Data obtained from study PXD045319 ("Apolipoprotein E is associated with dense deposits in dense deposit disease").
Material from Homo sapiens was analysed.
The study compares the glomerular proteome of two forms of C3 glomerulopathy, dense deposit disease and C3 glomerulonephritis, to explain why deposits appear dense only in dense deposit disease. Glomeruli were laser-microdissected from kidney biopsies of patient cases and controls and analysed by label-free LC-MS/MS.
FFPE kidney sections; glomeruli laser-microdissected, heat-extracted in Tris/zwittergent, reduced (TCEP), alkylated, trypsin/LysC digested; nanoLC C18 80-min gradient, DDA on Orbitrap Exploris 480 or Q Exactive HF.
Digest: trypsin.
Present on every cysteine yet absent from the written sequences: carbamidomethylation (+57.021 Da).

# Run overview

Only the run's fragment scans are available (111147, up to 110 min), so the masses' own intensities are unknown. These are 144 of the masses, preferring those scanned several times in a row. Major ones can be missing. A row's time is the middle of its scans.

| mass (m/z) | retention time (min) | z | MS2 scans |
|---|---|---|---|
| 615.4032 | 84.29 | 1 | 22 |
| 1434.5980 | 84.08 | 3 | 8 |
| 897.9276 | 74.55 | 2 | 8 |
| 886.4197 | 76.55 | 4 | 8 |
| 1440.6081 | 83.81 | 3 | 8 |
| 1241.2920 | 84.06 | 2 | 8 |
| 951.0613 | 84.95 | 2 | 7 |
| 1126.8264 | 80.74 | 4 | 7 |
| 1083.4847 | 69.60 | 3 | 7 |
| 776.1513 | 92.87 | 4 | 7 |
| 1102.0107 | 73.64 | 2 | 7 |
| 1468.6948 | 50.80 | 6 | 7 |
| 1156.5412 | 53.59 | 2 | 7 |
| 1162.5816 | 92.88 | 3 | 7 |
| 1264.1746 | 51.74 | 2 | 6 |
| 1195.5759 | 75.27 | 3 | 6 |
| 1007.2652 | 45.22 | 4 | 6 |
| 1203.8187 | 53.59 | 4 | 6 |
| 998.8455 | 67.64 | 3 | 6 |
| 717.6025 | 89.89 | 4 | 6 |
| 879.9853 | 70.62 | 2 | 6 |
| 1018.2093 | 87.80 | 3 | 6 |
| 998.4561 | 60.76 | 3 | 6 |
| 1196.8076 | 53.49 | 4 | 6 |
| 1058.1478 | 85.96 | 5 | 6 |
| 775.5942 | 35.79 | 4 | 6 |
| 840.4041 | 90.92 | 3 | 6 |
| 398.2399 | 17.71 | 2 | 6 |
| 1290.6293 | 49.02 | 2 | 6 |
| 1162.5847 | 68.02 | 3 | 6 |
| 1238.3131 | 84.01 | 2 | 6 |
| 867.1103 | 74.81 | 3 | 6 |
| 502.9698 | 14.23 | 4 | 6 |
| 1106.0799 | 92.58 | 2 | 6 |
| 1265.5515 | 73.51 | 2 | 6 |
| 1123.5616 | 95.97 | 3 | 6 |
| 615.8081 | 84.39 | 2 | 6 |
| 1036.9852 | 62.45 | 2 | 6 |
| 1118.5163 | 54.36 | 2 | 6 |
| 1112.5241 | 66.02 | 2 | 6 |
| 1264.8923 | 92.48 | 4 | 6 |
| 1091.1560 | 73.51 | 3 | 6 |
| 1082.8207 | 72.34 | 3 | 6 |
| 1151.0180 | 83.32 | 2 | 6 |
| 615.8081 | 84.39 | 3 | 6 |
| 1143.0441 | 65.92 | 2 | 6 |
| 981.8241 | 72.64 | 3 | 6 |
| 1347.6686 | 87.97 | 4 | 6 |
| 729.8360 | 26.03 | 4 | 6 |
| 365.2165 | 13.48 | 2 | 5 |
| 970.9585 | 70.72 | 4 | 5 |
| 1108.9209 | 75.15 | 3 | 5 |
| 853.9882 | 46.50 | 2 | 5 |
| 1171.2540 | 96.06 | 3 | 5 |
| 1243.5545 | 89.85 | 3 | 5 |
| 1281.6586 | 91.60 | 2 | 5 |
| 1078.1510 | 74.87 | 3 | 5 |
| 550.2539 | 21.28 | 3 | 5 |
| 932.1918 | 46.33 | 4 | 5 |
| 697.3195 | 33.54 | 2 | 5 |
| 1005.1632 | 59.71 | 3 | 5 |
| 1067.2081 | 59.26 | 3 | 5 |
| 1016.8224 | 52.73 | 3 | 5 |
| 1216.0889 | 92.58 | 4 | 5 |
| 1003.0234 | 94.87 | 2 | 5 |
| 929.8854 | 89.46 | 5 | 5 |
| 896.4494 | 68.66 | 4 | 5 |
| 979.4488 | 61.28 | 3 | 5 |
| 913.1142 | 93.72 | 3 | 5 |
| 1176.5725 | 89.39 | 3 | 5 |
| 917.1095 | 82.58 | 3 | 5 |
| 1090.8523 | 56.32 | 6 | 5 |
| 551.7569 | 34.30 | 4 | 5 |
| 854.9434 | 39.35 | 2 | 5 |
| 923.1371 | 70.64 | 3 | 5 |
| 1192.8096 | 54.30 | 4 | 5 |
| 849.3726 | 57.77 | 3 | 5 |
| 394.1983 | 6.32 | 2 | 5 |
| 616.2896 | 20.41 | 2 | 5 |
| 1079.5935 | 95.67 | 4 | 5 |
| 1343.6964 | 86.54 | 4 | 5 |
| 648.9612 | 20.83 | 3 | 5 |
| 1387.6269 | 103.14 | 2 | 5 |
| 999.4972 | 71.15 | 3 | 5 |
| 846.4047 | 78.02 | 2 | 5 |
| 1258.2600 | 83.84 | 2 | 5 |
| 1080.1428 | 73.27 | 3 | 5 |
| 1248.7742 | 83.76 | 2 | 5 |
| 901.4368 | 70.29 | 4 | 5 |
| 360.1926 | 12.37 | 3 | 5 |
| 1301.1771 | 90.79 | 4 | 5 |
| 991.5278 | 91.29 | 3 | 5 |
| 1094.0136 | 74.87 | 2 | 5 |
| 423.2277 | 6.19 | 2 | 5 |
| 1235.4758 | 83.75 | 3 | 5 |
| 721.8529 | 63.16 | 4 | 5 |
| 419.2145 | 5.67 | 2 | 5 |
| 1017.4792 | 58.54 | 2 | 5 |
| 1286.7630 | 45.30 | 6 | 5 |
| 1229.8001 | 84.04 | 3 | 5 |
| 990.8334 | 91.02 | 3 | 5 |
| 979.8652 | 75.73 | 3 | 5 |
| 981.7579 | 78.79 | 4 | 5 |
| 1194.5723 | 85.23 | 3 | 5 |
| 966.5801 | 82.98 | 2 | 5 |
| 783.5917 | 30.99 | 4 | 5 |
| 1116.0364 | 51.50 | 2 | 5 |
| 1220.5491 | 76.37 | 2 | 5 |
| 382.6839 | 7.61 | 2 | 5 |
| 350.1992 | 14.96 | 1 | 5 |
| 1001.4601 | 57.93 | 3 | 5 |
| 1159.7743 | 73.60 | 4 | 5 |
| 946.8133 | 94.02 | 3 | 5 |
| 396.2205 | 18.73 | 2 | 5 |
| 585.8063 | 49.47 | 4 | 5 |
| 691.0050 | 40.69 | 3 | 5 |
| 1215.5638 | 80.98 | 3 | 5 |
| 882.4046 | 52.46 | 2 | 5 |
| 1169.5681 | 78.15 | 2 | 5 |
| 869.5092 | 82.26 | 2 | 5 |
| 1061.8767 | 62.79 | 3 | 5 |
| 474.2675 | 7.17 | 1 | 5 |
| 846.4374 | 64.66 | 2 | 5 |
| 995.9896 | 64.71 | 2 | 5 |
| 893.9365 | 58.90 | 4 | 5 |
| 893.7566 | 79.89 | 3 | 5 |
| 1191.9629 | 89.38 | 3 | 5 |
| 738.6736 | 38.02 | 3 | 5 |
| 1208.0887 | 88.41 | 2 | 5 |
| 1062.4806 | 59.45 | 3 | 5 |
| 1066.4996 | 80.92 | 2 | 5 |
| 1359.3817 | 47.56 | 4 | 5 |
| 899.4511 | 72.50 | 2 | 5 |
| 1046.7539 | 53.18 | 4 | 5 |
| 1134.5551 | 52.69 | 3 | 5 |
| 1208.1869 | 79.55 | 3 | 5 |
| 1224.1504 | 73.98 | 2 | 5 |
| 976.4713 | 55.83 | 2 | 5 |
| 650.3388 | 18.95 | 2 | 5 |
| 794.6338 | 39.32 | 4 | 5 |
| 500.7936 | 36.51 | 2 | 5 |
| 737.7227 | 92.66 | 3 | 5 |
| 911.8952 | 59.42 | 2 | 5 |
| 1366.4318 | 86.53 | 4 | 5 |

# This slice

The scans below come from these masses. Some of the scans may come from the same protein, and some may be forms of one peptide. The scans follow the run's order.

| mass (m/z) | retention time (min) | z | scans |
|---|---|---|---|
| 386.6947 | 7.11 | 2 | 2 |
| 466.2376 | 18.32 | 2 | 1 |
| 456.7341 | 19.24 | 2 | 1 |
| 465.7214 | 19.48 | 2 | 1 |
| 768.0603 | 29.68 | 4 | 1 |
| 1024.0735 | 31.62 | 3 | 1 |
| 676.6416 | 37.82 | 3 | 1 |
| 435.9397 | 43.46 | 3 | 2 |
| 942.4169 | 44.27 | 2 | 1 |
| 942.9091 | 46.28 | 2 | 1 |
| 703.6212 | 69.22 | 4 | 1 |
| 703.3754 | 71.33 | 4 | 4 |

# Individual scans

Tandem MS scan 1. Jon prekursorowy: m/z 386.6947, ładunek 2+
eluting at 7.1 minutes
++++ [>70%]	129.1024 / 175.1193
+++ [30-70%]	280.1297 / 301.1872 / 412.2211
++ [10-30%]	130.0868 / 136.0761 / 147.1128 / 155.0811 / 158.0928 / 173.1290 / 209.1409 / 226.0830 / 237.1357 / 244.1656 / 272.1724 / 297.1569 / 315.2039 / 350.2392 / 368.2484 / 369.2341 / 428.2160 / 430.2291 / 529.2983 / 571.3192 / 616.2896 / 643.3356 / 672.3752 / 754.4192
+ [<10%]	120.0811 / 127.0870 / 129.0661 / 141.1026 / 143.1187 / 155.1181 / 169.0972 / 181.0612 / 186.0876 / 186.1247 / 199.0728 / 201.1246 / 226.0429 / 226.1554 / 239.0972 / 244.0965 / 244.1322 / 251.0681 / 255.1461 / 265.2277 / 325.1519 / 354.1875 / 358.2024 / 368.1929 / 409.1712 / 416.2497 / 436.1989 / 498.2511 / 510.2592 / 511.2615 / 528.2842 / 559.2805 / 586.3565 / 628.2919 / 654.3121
Best candidate: ENVQ[+0.9840]GPK (prob. 0.99)
Protein: Laminin subunit alpha-5 (LAMA5, O15230)
Peak assignments:
mz,ion
129.1024,y1-H2O
130.0868,y1-NH3
147.1128,y1
226.0830,b2-H2O
226.1554,y2-H2O
244.1656,y2
301.1872,y3
325.1519,b3-H2O
412.2211,y4-H2O
430.2291,y4
529.2983,y5
643.3356,y6

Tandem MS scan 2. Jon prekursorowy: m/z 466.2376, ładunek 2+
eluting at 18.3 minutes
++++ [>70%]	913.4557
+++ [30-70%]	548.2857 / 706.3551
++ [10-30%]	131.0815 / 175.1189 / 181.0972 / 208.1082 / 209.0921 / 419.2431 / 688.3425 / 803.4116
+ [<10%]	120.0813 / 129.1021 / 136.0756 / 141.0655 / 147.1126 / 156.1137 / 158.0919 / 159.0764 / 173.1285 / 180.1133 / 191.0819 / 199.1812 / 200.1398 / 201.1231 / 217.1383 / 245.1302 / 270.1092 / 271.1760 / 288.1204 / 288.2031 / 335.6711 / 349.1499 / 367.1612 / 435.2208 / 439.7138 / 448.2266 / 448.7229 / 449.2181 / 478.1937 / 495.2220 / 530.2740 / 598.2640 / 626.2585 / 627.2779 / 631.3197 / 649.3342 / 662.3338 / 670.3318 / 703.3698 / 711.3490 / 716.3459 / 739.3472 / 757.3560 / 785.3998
Best candidate: QPGTEMLR (prob. 0.99)
Protein: Laminin subunit alpha-5 (LAMA5, O15230)
Peak assignments:
mz,ion
131.0815,internal GT-CO
141.0655,internal GT-H2O
158.0919,y1-NH3
159.0764,internal GT
175.1189,y1
208.1082,b2-H2O
209.0921,b2-NH3
217.1383,internal ML-CO
245.1302,internal ML
270.1092,internal GTE-H2O
271.1760,y2-NH3
288.1204,internal GTE
288.2031,y2
367.1612,b4-NH3
419.2431,y3
495.2220,b5-H2O
530.2740,y4-H2O
548.2857,y4
626.2585,b6-H2O
631.3197,y5-H2O
649.3342,y5
688.3425,y6-H2O
706.3551,y6
739.3472,b7-H2O
757.3560,b7
785.3998,y7-H2O
803.4116,y7

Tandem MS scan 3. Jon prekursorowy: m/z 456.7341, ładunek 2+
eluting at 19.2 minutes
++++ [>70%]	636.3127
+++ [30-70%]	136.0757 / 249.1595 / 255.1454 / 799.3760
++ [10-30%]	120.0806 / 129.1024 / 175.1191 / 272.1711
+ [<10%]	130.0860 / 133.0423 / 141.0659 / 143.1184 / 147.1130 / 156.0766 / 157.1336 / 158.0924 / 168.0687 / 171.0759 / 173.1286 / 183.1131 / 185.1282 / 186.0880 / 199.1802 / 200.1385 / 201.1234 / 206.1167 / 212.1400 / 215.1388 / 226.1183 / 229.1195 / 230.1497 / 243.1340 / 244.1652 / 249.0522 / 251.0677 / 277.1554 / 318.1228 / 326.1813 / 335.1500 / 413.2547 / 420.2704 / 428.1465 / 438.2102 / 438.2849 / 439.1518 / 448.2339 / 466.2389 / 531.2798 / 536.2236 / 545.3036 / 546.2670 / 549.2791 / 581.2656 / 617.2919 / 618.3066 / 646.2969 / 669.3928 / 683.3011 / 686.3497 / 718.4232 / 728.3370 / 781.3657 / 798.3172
Best candidate: LYSTLCR (prob. 0.99)
Protein: Laminin subunit alpha-5 (LAMA5, O15230)
Peak assignments:
mz,ion
133.0423,immonium C(cam)
136.0757,immonium Y
158.0924,y1-NH3
175.1191,y1
215.1388,internal TL
249.1595,a2
277.1554,b2
318.1228,y2-NH3
335.1500,y2
448.2339,y3
549.2791,y4
618.3066,y5-H2O
636.3127,y5
781.3657,y6-H2O
799.3760,y6

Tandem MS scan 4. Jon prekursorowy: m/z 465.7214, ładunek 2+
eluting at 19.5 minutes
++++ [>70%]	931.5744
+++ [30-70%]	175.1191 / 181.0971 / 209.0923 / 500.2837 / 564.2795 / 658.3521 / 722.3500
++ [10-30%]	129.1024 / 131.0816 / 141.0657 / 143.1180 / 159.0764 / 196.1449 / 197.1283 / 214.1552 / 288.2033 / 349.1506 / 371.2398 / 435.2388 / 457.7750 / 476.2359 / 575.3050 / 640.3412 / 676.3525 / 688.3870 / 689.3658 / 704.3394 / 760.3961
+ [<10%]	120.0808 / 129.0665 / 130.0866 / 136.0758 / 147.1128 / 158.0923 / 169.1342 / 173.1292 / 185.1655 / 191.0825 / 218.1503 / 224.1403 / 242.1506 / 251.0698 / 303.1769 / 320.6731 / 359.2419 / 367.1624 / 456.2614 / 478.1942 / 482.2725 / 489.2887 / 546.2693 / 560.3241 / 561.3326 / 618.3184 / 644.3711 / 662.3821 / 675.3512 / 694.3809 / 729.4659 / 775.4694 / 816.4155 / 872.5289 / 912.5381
Best candidate: [-17.0265]-QPGTEM[+15.9949]LR (prob. 0.99)
Protein: Laminin subunit alpha-5 (LAMA5, O15230)
Peak assignments:
mz,ion
158.0923,y1-NH3
175.1191,y1
181.0971,a2
191.0825,b2-H2O
209.0923,b2
288.2033,y2
349.1506,b4-H2O
367.1624,b4
371.2398,y3-CH4SO
435.2388,y3
478.1942,b5-H2O
500.2837,y4-CH4SO
546.2693,y4-H2O
564.2795,y4
658.3521,y6-CH4SO
704.3394,y6-H2O
722.3500,y6

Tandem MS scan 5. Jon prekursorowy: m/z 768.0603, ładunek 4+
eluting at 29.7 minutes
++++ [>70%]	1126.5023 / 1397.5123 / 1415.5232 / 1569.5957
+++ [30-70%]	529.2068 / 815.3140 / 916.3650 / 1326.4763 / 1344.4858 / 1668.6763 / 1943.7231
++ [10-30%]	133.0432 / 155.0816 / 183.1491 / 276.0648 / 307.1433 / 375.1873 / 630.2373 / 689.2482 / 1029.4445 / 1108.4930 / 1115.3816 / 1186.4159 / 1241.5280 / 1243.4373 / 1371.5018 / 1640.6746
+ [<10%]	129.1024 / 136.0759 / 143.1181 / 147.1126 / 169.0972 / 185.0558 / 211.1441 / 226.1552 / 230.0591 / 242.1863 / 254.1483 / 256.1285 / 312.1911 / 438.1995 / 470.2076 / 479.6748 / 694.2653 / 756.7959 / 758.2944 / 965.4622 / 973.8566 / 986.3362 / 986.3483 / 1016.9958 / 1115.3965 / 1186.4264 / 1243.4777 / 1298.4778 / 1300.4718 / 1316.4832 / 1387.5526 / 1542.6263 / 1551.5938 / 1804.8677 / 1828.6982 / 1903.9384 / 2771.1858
Best candidate: CRPCDCHEAGTAPGVCDPLTGQCYCK (prob. 0.99)
Protein: Laminin subunit alpha-5 (LAMA5, O15230)
Peak assignments:
mz,ion
129.1024,y1-H2O
133.0432,a1
136.0759,immonium Y
147.1126,y1
155.0816,internal PG
169.0972,internal AP
183.1491,internal PL-CO
211.1441,internal PL
254.1483,internal PGV
276.0648,internal CD
307.1433,y2
312.1911,internal PLT
470.2076,y3
529.2068,internal PGVCD
630.2373,y4
689.2482,b5
756.7959,b13++
758.2944,y5
815.3140,y6
916.3650,y7
986.3362,b7
1029.4445,y8
1108.4930,y9-H2O
1115.3816,b8
1126.5023,y9
1186.4159,b9
1241.5280,y10
1243.4373,b10
1316.4832,a11
1326.4763,b11-H2O
1344.4858,b11
1397.5123,b12-H2O
1415.5232,b12
1551.5938,b14-H2O
1569.5957,b14
1640.6746,a15
1668.6763,b15
1828.6982,b16
1943.7231,b17

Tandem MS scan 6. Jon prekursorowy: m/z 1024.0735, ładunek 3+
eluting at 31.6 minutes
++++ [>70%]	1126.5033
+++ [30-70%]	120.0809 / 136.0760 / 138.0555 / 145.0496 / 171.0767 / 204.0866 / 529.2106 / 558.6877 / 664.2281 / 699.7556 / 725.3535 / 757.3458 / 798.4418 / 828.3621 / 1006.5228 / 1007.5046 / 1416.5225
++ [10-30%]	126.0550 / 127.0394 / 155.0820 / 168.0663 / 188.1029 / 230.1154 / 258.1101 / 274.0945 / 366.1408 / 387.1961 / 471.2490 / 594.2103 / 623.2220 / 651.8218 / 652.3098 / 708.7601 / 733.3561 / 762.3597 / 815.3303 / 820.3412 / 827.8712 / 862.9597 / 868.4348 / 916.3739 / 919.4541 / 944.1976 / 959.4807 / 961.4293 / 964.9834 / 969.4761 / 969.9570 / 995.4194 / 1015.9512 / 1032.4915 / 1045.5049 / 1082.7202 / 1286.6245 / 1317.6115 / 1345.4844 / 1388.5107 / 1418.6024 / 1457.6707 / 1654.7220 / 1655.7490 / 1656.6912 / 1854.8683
Best candidate: CR[+0.9840]PCDCHEAGTAPGVCDPLTGQCYCK (prob. 0.30); alternatively something unlisted (prob. 0.70)
Protein: Laminin subunit alpha-5 (LAMA5, O15230), if the peptide is right
Peak assignments:
mz,ion
136.0760,immonium Y
230.1154,internal AGT
258.1101,internal EAG
529.2106,internal PGVCD
558.6877,b8++
594.2103,b9++
664.2281,b11-H2O++
699.7556,b12-H2O++
708.7601,b12++
815.3303,y6
827.8712,y14++
916.3739,y7
1126.5033,y9
1345.4844,b11
1416.5225,b12
1654.7220,y14

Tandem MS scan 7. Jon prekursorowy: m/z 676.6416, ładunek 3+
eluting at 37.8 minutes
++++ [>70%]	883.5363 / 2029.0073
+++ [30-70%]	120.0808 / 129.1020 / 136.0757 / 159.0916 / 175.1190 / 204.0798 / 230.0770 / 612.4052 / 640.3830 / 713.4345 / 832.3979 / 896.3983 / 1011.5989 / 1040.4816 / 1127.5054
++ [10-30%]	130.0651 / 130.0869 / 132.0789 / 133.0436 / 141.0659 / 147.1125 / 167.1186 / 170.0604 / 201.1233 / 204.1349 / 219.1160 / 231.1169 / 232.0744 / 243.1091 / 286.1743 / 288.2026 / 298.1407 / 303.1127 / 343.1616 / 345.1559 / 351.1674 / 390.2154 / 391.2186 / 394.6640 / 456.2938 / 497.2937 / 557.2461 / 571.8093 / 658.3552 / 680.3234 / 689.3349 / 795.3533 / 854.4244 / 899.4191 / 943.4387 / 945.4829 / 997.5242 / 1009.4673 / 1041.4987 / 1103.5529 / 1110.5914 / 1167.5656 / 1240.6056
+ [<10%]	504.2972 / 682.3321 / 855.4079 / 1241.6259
Best candidate: CAAQGYHISPSSSSLFCR (prob. 0.99)
Protein: Laminin subunit alpha-5 (LAMA5, O15230)
Peak assignments:
mz,ion
120.0808,immonium F
133.0436,a1
136.0757,immonium Y
175.1190,y1
204.0798,a2
232.0744,b2
303.1127,b3
394.6640,b7++
680.3234,y12-H2O++
682.3321,y5
689.3349,y12++
943.4387,y8
1040.4816,y9
1127.5054,y10
1240.6056,y11

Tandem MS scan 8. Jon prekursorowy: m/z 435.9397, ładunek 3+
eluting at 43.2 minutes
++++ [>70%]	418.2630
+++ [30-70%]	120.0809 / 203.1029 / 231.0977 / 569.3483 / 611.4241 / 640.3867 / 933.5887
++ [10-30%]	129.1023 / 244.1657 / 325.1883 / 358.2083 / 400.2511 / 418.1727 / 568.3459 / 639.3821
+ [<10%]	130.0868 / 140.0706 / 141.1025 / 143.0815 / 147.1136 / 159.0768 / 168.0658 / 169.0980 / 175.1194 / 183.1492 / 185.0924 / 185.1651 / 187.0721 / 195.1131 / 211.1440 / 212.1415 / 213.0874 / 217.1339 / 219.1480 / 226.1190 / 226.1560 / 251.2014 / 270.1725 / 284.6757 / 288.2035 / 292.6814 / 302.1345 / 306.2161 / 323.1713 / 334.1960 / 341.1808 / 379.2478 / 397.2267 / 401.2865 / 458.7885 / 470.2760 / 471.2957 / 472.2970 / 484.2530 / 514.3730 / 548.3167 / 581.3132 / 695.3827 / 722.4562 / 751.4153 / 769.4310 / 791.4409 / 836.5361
Best candidate: FPKPPQPIILR (prob. 0.99)
Protein: Laminin subunit alpha-5 (LAMA5, O15230)
Peak assignments:
mz,ion
120.0809,immonium F
175.1194,y1
217.1339,a2
288.2035,y2
306.2161,y5++
323.1713,internal PPQ
401.2865,y3
458.7885,y8-NH3++
470.2760,b4
514.3730,y4
548.3167,internal PKPPQ
611.4241,y5
695.3827,b6
722.4562,y6-NH3
836.5361,y7
933.5887,y8

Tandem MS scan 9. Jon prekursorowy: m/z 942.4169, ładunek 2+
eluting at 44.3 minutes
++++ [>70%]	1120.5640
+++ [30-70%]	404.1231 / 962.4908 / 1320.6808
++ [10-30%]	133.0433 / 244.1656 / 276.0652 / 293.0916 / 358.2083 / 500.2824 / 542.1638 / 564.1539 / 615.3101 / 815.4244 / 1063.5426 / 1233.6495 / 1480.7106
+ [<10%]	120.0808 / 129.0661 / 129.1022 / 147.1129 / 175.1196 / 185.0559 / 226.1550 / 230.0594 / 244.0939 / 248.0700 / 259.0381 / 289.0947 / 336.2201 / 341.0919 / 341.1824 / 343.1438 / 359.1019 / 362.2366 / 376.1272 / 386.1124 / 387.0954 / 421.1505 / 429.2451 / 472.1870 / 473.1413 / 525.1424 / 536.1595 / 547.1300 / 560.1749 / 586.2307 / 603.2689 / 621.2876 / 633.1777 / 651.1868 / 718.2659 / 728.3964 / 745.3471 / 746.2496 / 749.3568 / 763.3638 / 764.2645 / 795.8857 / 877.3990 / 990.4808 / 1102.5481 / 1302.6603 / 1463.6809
Best candidate: CDQCSLGTFSLDAANPK (prob. 0.99)
Protein: Laminin subunit alpha-5 (LAMA5, O15230)
Peak assignments:
mz,ion
120.0808,immonium F
129.1022,y1-H2O
133.0433,a1
147.1129,y1
226.1550,y2-H2O
244.0939,internal DQ
244.1656,y2
248.0700,a2
276.0652,b2
289.0947,internal QC
341.1824,y3-NH3
358.2083,y3
376.1272,a3
386.1124,b3-H2O
387.0954,b3-NH3
404.1231,b3
429.2451,y4
500.2824,y5
536.1595,a4
547.1300,b4-NH3
564.1539,b4
615.3101,y6
633.1777,b5-H2O
651.1868,b5
728.3964,y7
764.2645,b6
795.8857,y15-H2O++
815.4244,y8
962.4908,y9
1063.5426,y10
1102.5481,y11-H2O
1120.5640,y11
1233.6495,y12
1302.6603,y13-H2O
1320.6808,y13
1463.6809,y14-NH3
1480.7106,y14

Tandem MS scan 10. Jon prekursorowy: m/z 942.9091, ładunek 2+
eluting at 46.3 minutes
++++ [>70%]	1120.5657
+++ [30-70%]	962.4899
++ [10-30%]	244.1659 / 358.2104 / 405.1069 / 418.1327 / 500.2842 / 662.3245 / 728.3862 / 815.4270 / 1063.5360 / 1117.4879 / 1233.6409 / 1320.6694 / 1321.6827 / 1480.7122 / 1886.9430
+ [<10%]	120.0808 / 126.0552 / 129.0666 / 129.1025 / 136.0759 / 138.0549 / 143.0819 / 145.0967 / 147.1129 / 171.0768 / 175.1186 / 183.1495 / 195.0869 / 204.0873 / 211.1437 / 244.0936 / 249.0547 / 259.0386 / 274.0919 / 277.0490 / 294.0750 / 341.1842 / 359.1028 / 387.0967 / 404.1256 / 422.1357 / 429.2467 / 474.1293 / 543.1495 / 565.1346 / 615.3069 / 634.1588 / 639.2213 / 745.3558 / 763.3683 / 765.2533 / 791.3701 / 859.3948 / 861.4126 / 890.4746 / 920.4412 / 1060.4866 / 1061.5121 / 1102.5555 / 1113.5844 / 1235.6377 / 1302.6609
Compared with scan 9, this peptide measures about 0.98 Da heavier. Shared peaks include that scan's y7, y8, y9, y10, y11, y12, y13 and y14. Shifted by that mass: that scan's b3 to 405.1069, b4 to 565.1346, b6 to 765.2533.
Best candidate: CDQ[+0.9840]CSLGTFSLDAANPK (prob. 0.70); alternatively something unlisted (prob. 0.30)
Protein: Laminin subunit alpha-5 (LAMA5, O15230), if the peptide is right
Peak assignments:
mz,ion
120.0808,immonium F
129.1025,y1-H2O
143.0819,internal AA
147.1129,y1
244.1659,y2
341.1842,y3-NH3
358.2104,y3
387.0967,b3-H2O
405.1069,b3
429.2467,y4
500.2842,y5
565.1346,b4
615.3069,y6
634.1588,b5-H2O
728.3862,y7
765.2533,b6
815.4270,y8
962.4899,y9
1063.5360,y10
1102.5555,y11-H2O
1120.5657,y11
1233.6409,y12
1302.6609,y13-H2O
1320.6694,y13
1321.6827,y13 iso1
1480.7122,y14

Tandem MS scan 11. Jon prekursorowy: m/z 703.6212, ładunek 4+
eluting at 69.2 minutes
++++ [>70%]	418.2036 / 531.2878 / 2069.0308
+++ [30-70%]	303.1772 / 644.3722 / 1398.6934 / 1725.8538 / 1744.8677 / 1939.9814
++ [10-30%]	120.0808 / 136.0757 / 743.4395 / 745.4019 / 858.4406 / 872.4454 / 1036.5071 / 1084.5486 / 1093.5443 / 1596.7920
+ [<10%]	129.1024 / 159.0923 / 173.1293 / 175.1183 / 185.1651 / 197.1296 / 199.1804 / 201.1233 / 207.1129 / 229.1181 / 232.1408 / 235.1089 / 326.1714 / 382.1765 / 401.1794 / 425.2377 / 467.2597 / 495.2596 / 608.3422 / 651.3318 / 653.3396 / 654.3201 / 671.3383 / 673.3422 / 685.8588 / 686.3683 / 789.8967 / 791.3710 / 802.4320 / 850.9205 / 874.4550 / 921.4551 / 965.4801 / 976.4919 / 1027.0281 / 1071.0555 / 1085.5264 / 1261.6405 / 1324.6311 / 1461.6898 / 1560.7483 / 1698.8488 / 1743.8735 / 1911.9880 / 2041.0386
Best candidate: YAFLLHGYQPAHPTFPVEVLIN[+0.9840]AGR (prob. 0.98)
Protein: Laminin subunit alpha-5 (LAMA5, O15230)
Peak assignments:
mz,ion
120.0808,immonium F
136.0757,immonium Y
175.1183,y1
197.1296,internal PV
201.1233,internal VE-CO
207.1129,a2
229.1181,internal VE
232.1408,y2
235.1089,b2
303.1772,y3
326.1714,internal PVE
382.1765,b3
401.1794,y4-NH3
418.2036,y4
425.2377,internal PVEV
495.2596,b4
531.2878,y5
608.3422,b5
644.3722,y6
671.3383,internal PTFPVE
743.4395,y7
745.4019,b6
789.8967,b14-H2O++
802.4320,b7
965.4801,b8
1084.5486,b19++
1093.5443,b9
1261.6405,b11
1398.6934,b12
1596.7920,b14
1725.8538,b15-H2O
1743.8735,b15
1911.9880,a17
1939.9814,b17
2041.0386,a18
2069.0308,b18

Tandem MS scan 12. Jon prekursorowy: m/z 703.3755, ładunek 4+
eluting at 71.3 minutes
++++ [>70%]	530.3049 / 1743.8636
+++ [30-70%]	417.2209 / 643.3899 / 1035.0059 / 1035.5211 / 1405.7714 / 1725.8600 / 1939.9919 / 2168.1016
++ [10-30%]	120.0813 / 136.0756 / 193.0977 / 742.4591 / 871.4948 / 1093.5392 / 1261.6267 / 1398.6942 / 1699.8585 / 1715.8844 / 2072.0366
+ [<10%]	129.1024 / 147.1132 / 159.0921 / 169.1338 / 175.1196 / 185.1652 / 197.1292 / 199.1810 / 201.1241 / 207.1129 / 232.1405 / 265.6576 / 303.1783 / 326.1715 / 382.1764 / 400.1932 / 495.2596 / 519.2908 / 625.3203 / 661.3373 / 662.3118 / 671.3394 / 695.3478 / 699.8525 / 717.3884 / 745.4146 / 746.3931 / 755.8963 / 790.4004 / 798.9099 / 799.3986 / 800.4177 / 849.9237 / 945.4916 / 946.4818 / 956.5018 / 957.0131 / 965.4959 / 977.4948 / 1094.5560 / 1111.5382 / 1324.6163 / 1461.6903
Relative to scan 11, the neutral mass is about 0.98 Da lighter. The peaks in common include scan 11's b9, b11, b12, b15, b17, y1, y2 and y3. Moved by the same mass: scan 11's y4 to 417.2209, y5 to 530.3049, y6 to 643.3899, y7 to 742.4591.
Best candidate: YAFLLHGYQPAHPTFPVEVLINAGR (prob. 0.99)
Protein: Laminin subunit alpha-5 (LAMA5, O15230)
Peak assignments:
mz,ion
120.0813,immonium F
136.0756,immonium Y
169.1338,internal PV-CO
175.1196,y1
197.1292,internal PV
207.1129,a2
232.1405,y2
265.6576,y5++
303.1783,y3
326.1715,internal PVE
382.1764,b3
400.1932,y4-NH3
417.2209,y4
495.2596,b4
530.3049,y5
643.3899,y6
671.3394,internal PTFPVE
699.8525,b12++
742.4591,y7
745.4146,b6
790.4004,b14-NH3++
798.9099,b14++
871.4948,y8
965.4959,b8
1035.0059,b18++
1093.5392,b9
1261.6267,b11
1398.6942,b12
1725.8600,b15-H2O
1743.8636,b15
1939.9919,b17
2168.1016,b19

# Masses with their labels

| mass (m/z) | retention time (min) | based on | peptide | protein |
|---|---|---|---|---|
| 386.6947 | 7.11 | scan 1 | ENVQ[+0.9840]GPK | LAMA5 |
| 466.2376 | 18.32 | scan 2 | QPGTEMLR | LAMA5 |
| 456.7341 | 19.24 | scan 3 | LYSTLCR | LAMA5 |
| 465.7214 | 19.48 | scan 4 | [-17.0265]-QPGTEM[+15.9949]LR | LAMA5 |
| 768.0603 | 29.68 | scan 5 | CRPCDCHEAGTAPGVCDPLTGQCYCK | LAMA5 |
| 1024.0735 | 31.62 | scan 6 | CR[+0.9840]PCDCHEAGTAPGVCDPLTGQCYCK (only a guess) | LAMA5, if the peptide is right |
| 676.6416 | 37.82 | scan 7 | CAAQGYHISPSSSSLFCR | LAMA5 |
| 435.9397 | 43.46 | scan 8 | FPKPPQPIILR | LAMA5 |
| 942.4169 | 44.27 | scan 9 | CDQCSLGTFSLDAANPK | LAMA5 |
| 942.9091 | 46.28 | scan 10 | CDQ[+0.9840]CSLGTFSLDAANPK (uncertain) | LAMA5, if the peptide is right |
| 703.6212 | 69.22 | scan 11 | YAFLLHGYQPAHPTFPVEVLIN[+0.9840]AGR | LAMA5 |
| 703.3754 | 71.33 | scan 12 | YAFLLHGYQPAHPTFPVEVLINAGR | LAMA5 |

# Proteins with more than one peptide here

- Scans 1, 2, 3, 4, 5, 7, 8, 9, 11 and 12: 8 peptides of Laminin subunit alpha-5 (LAMA5, O15230). These scans cover residues 1146-1152, 1225-1235, 1299-1323, 1404-1421, 1574-1623 and 1668-1675 of its 3695 residues. Scans 6 and 10 may belong here too.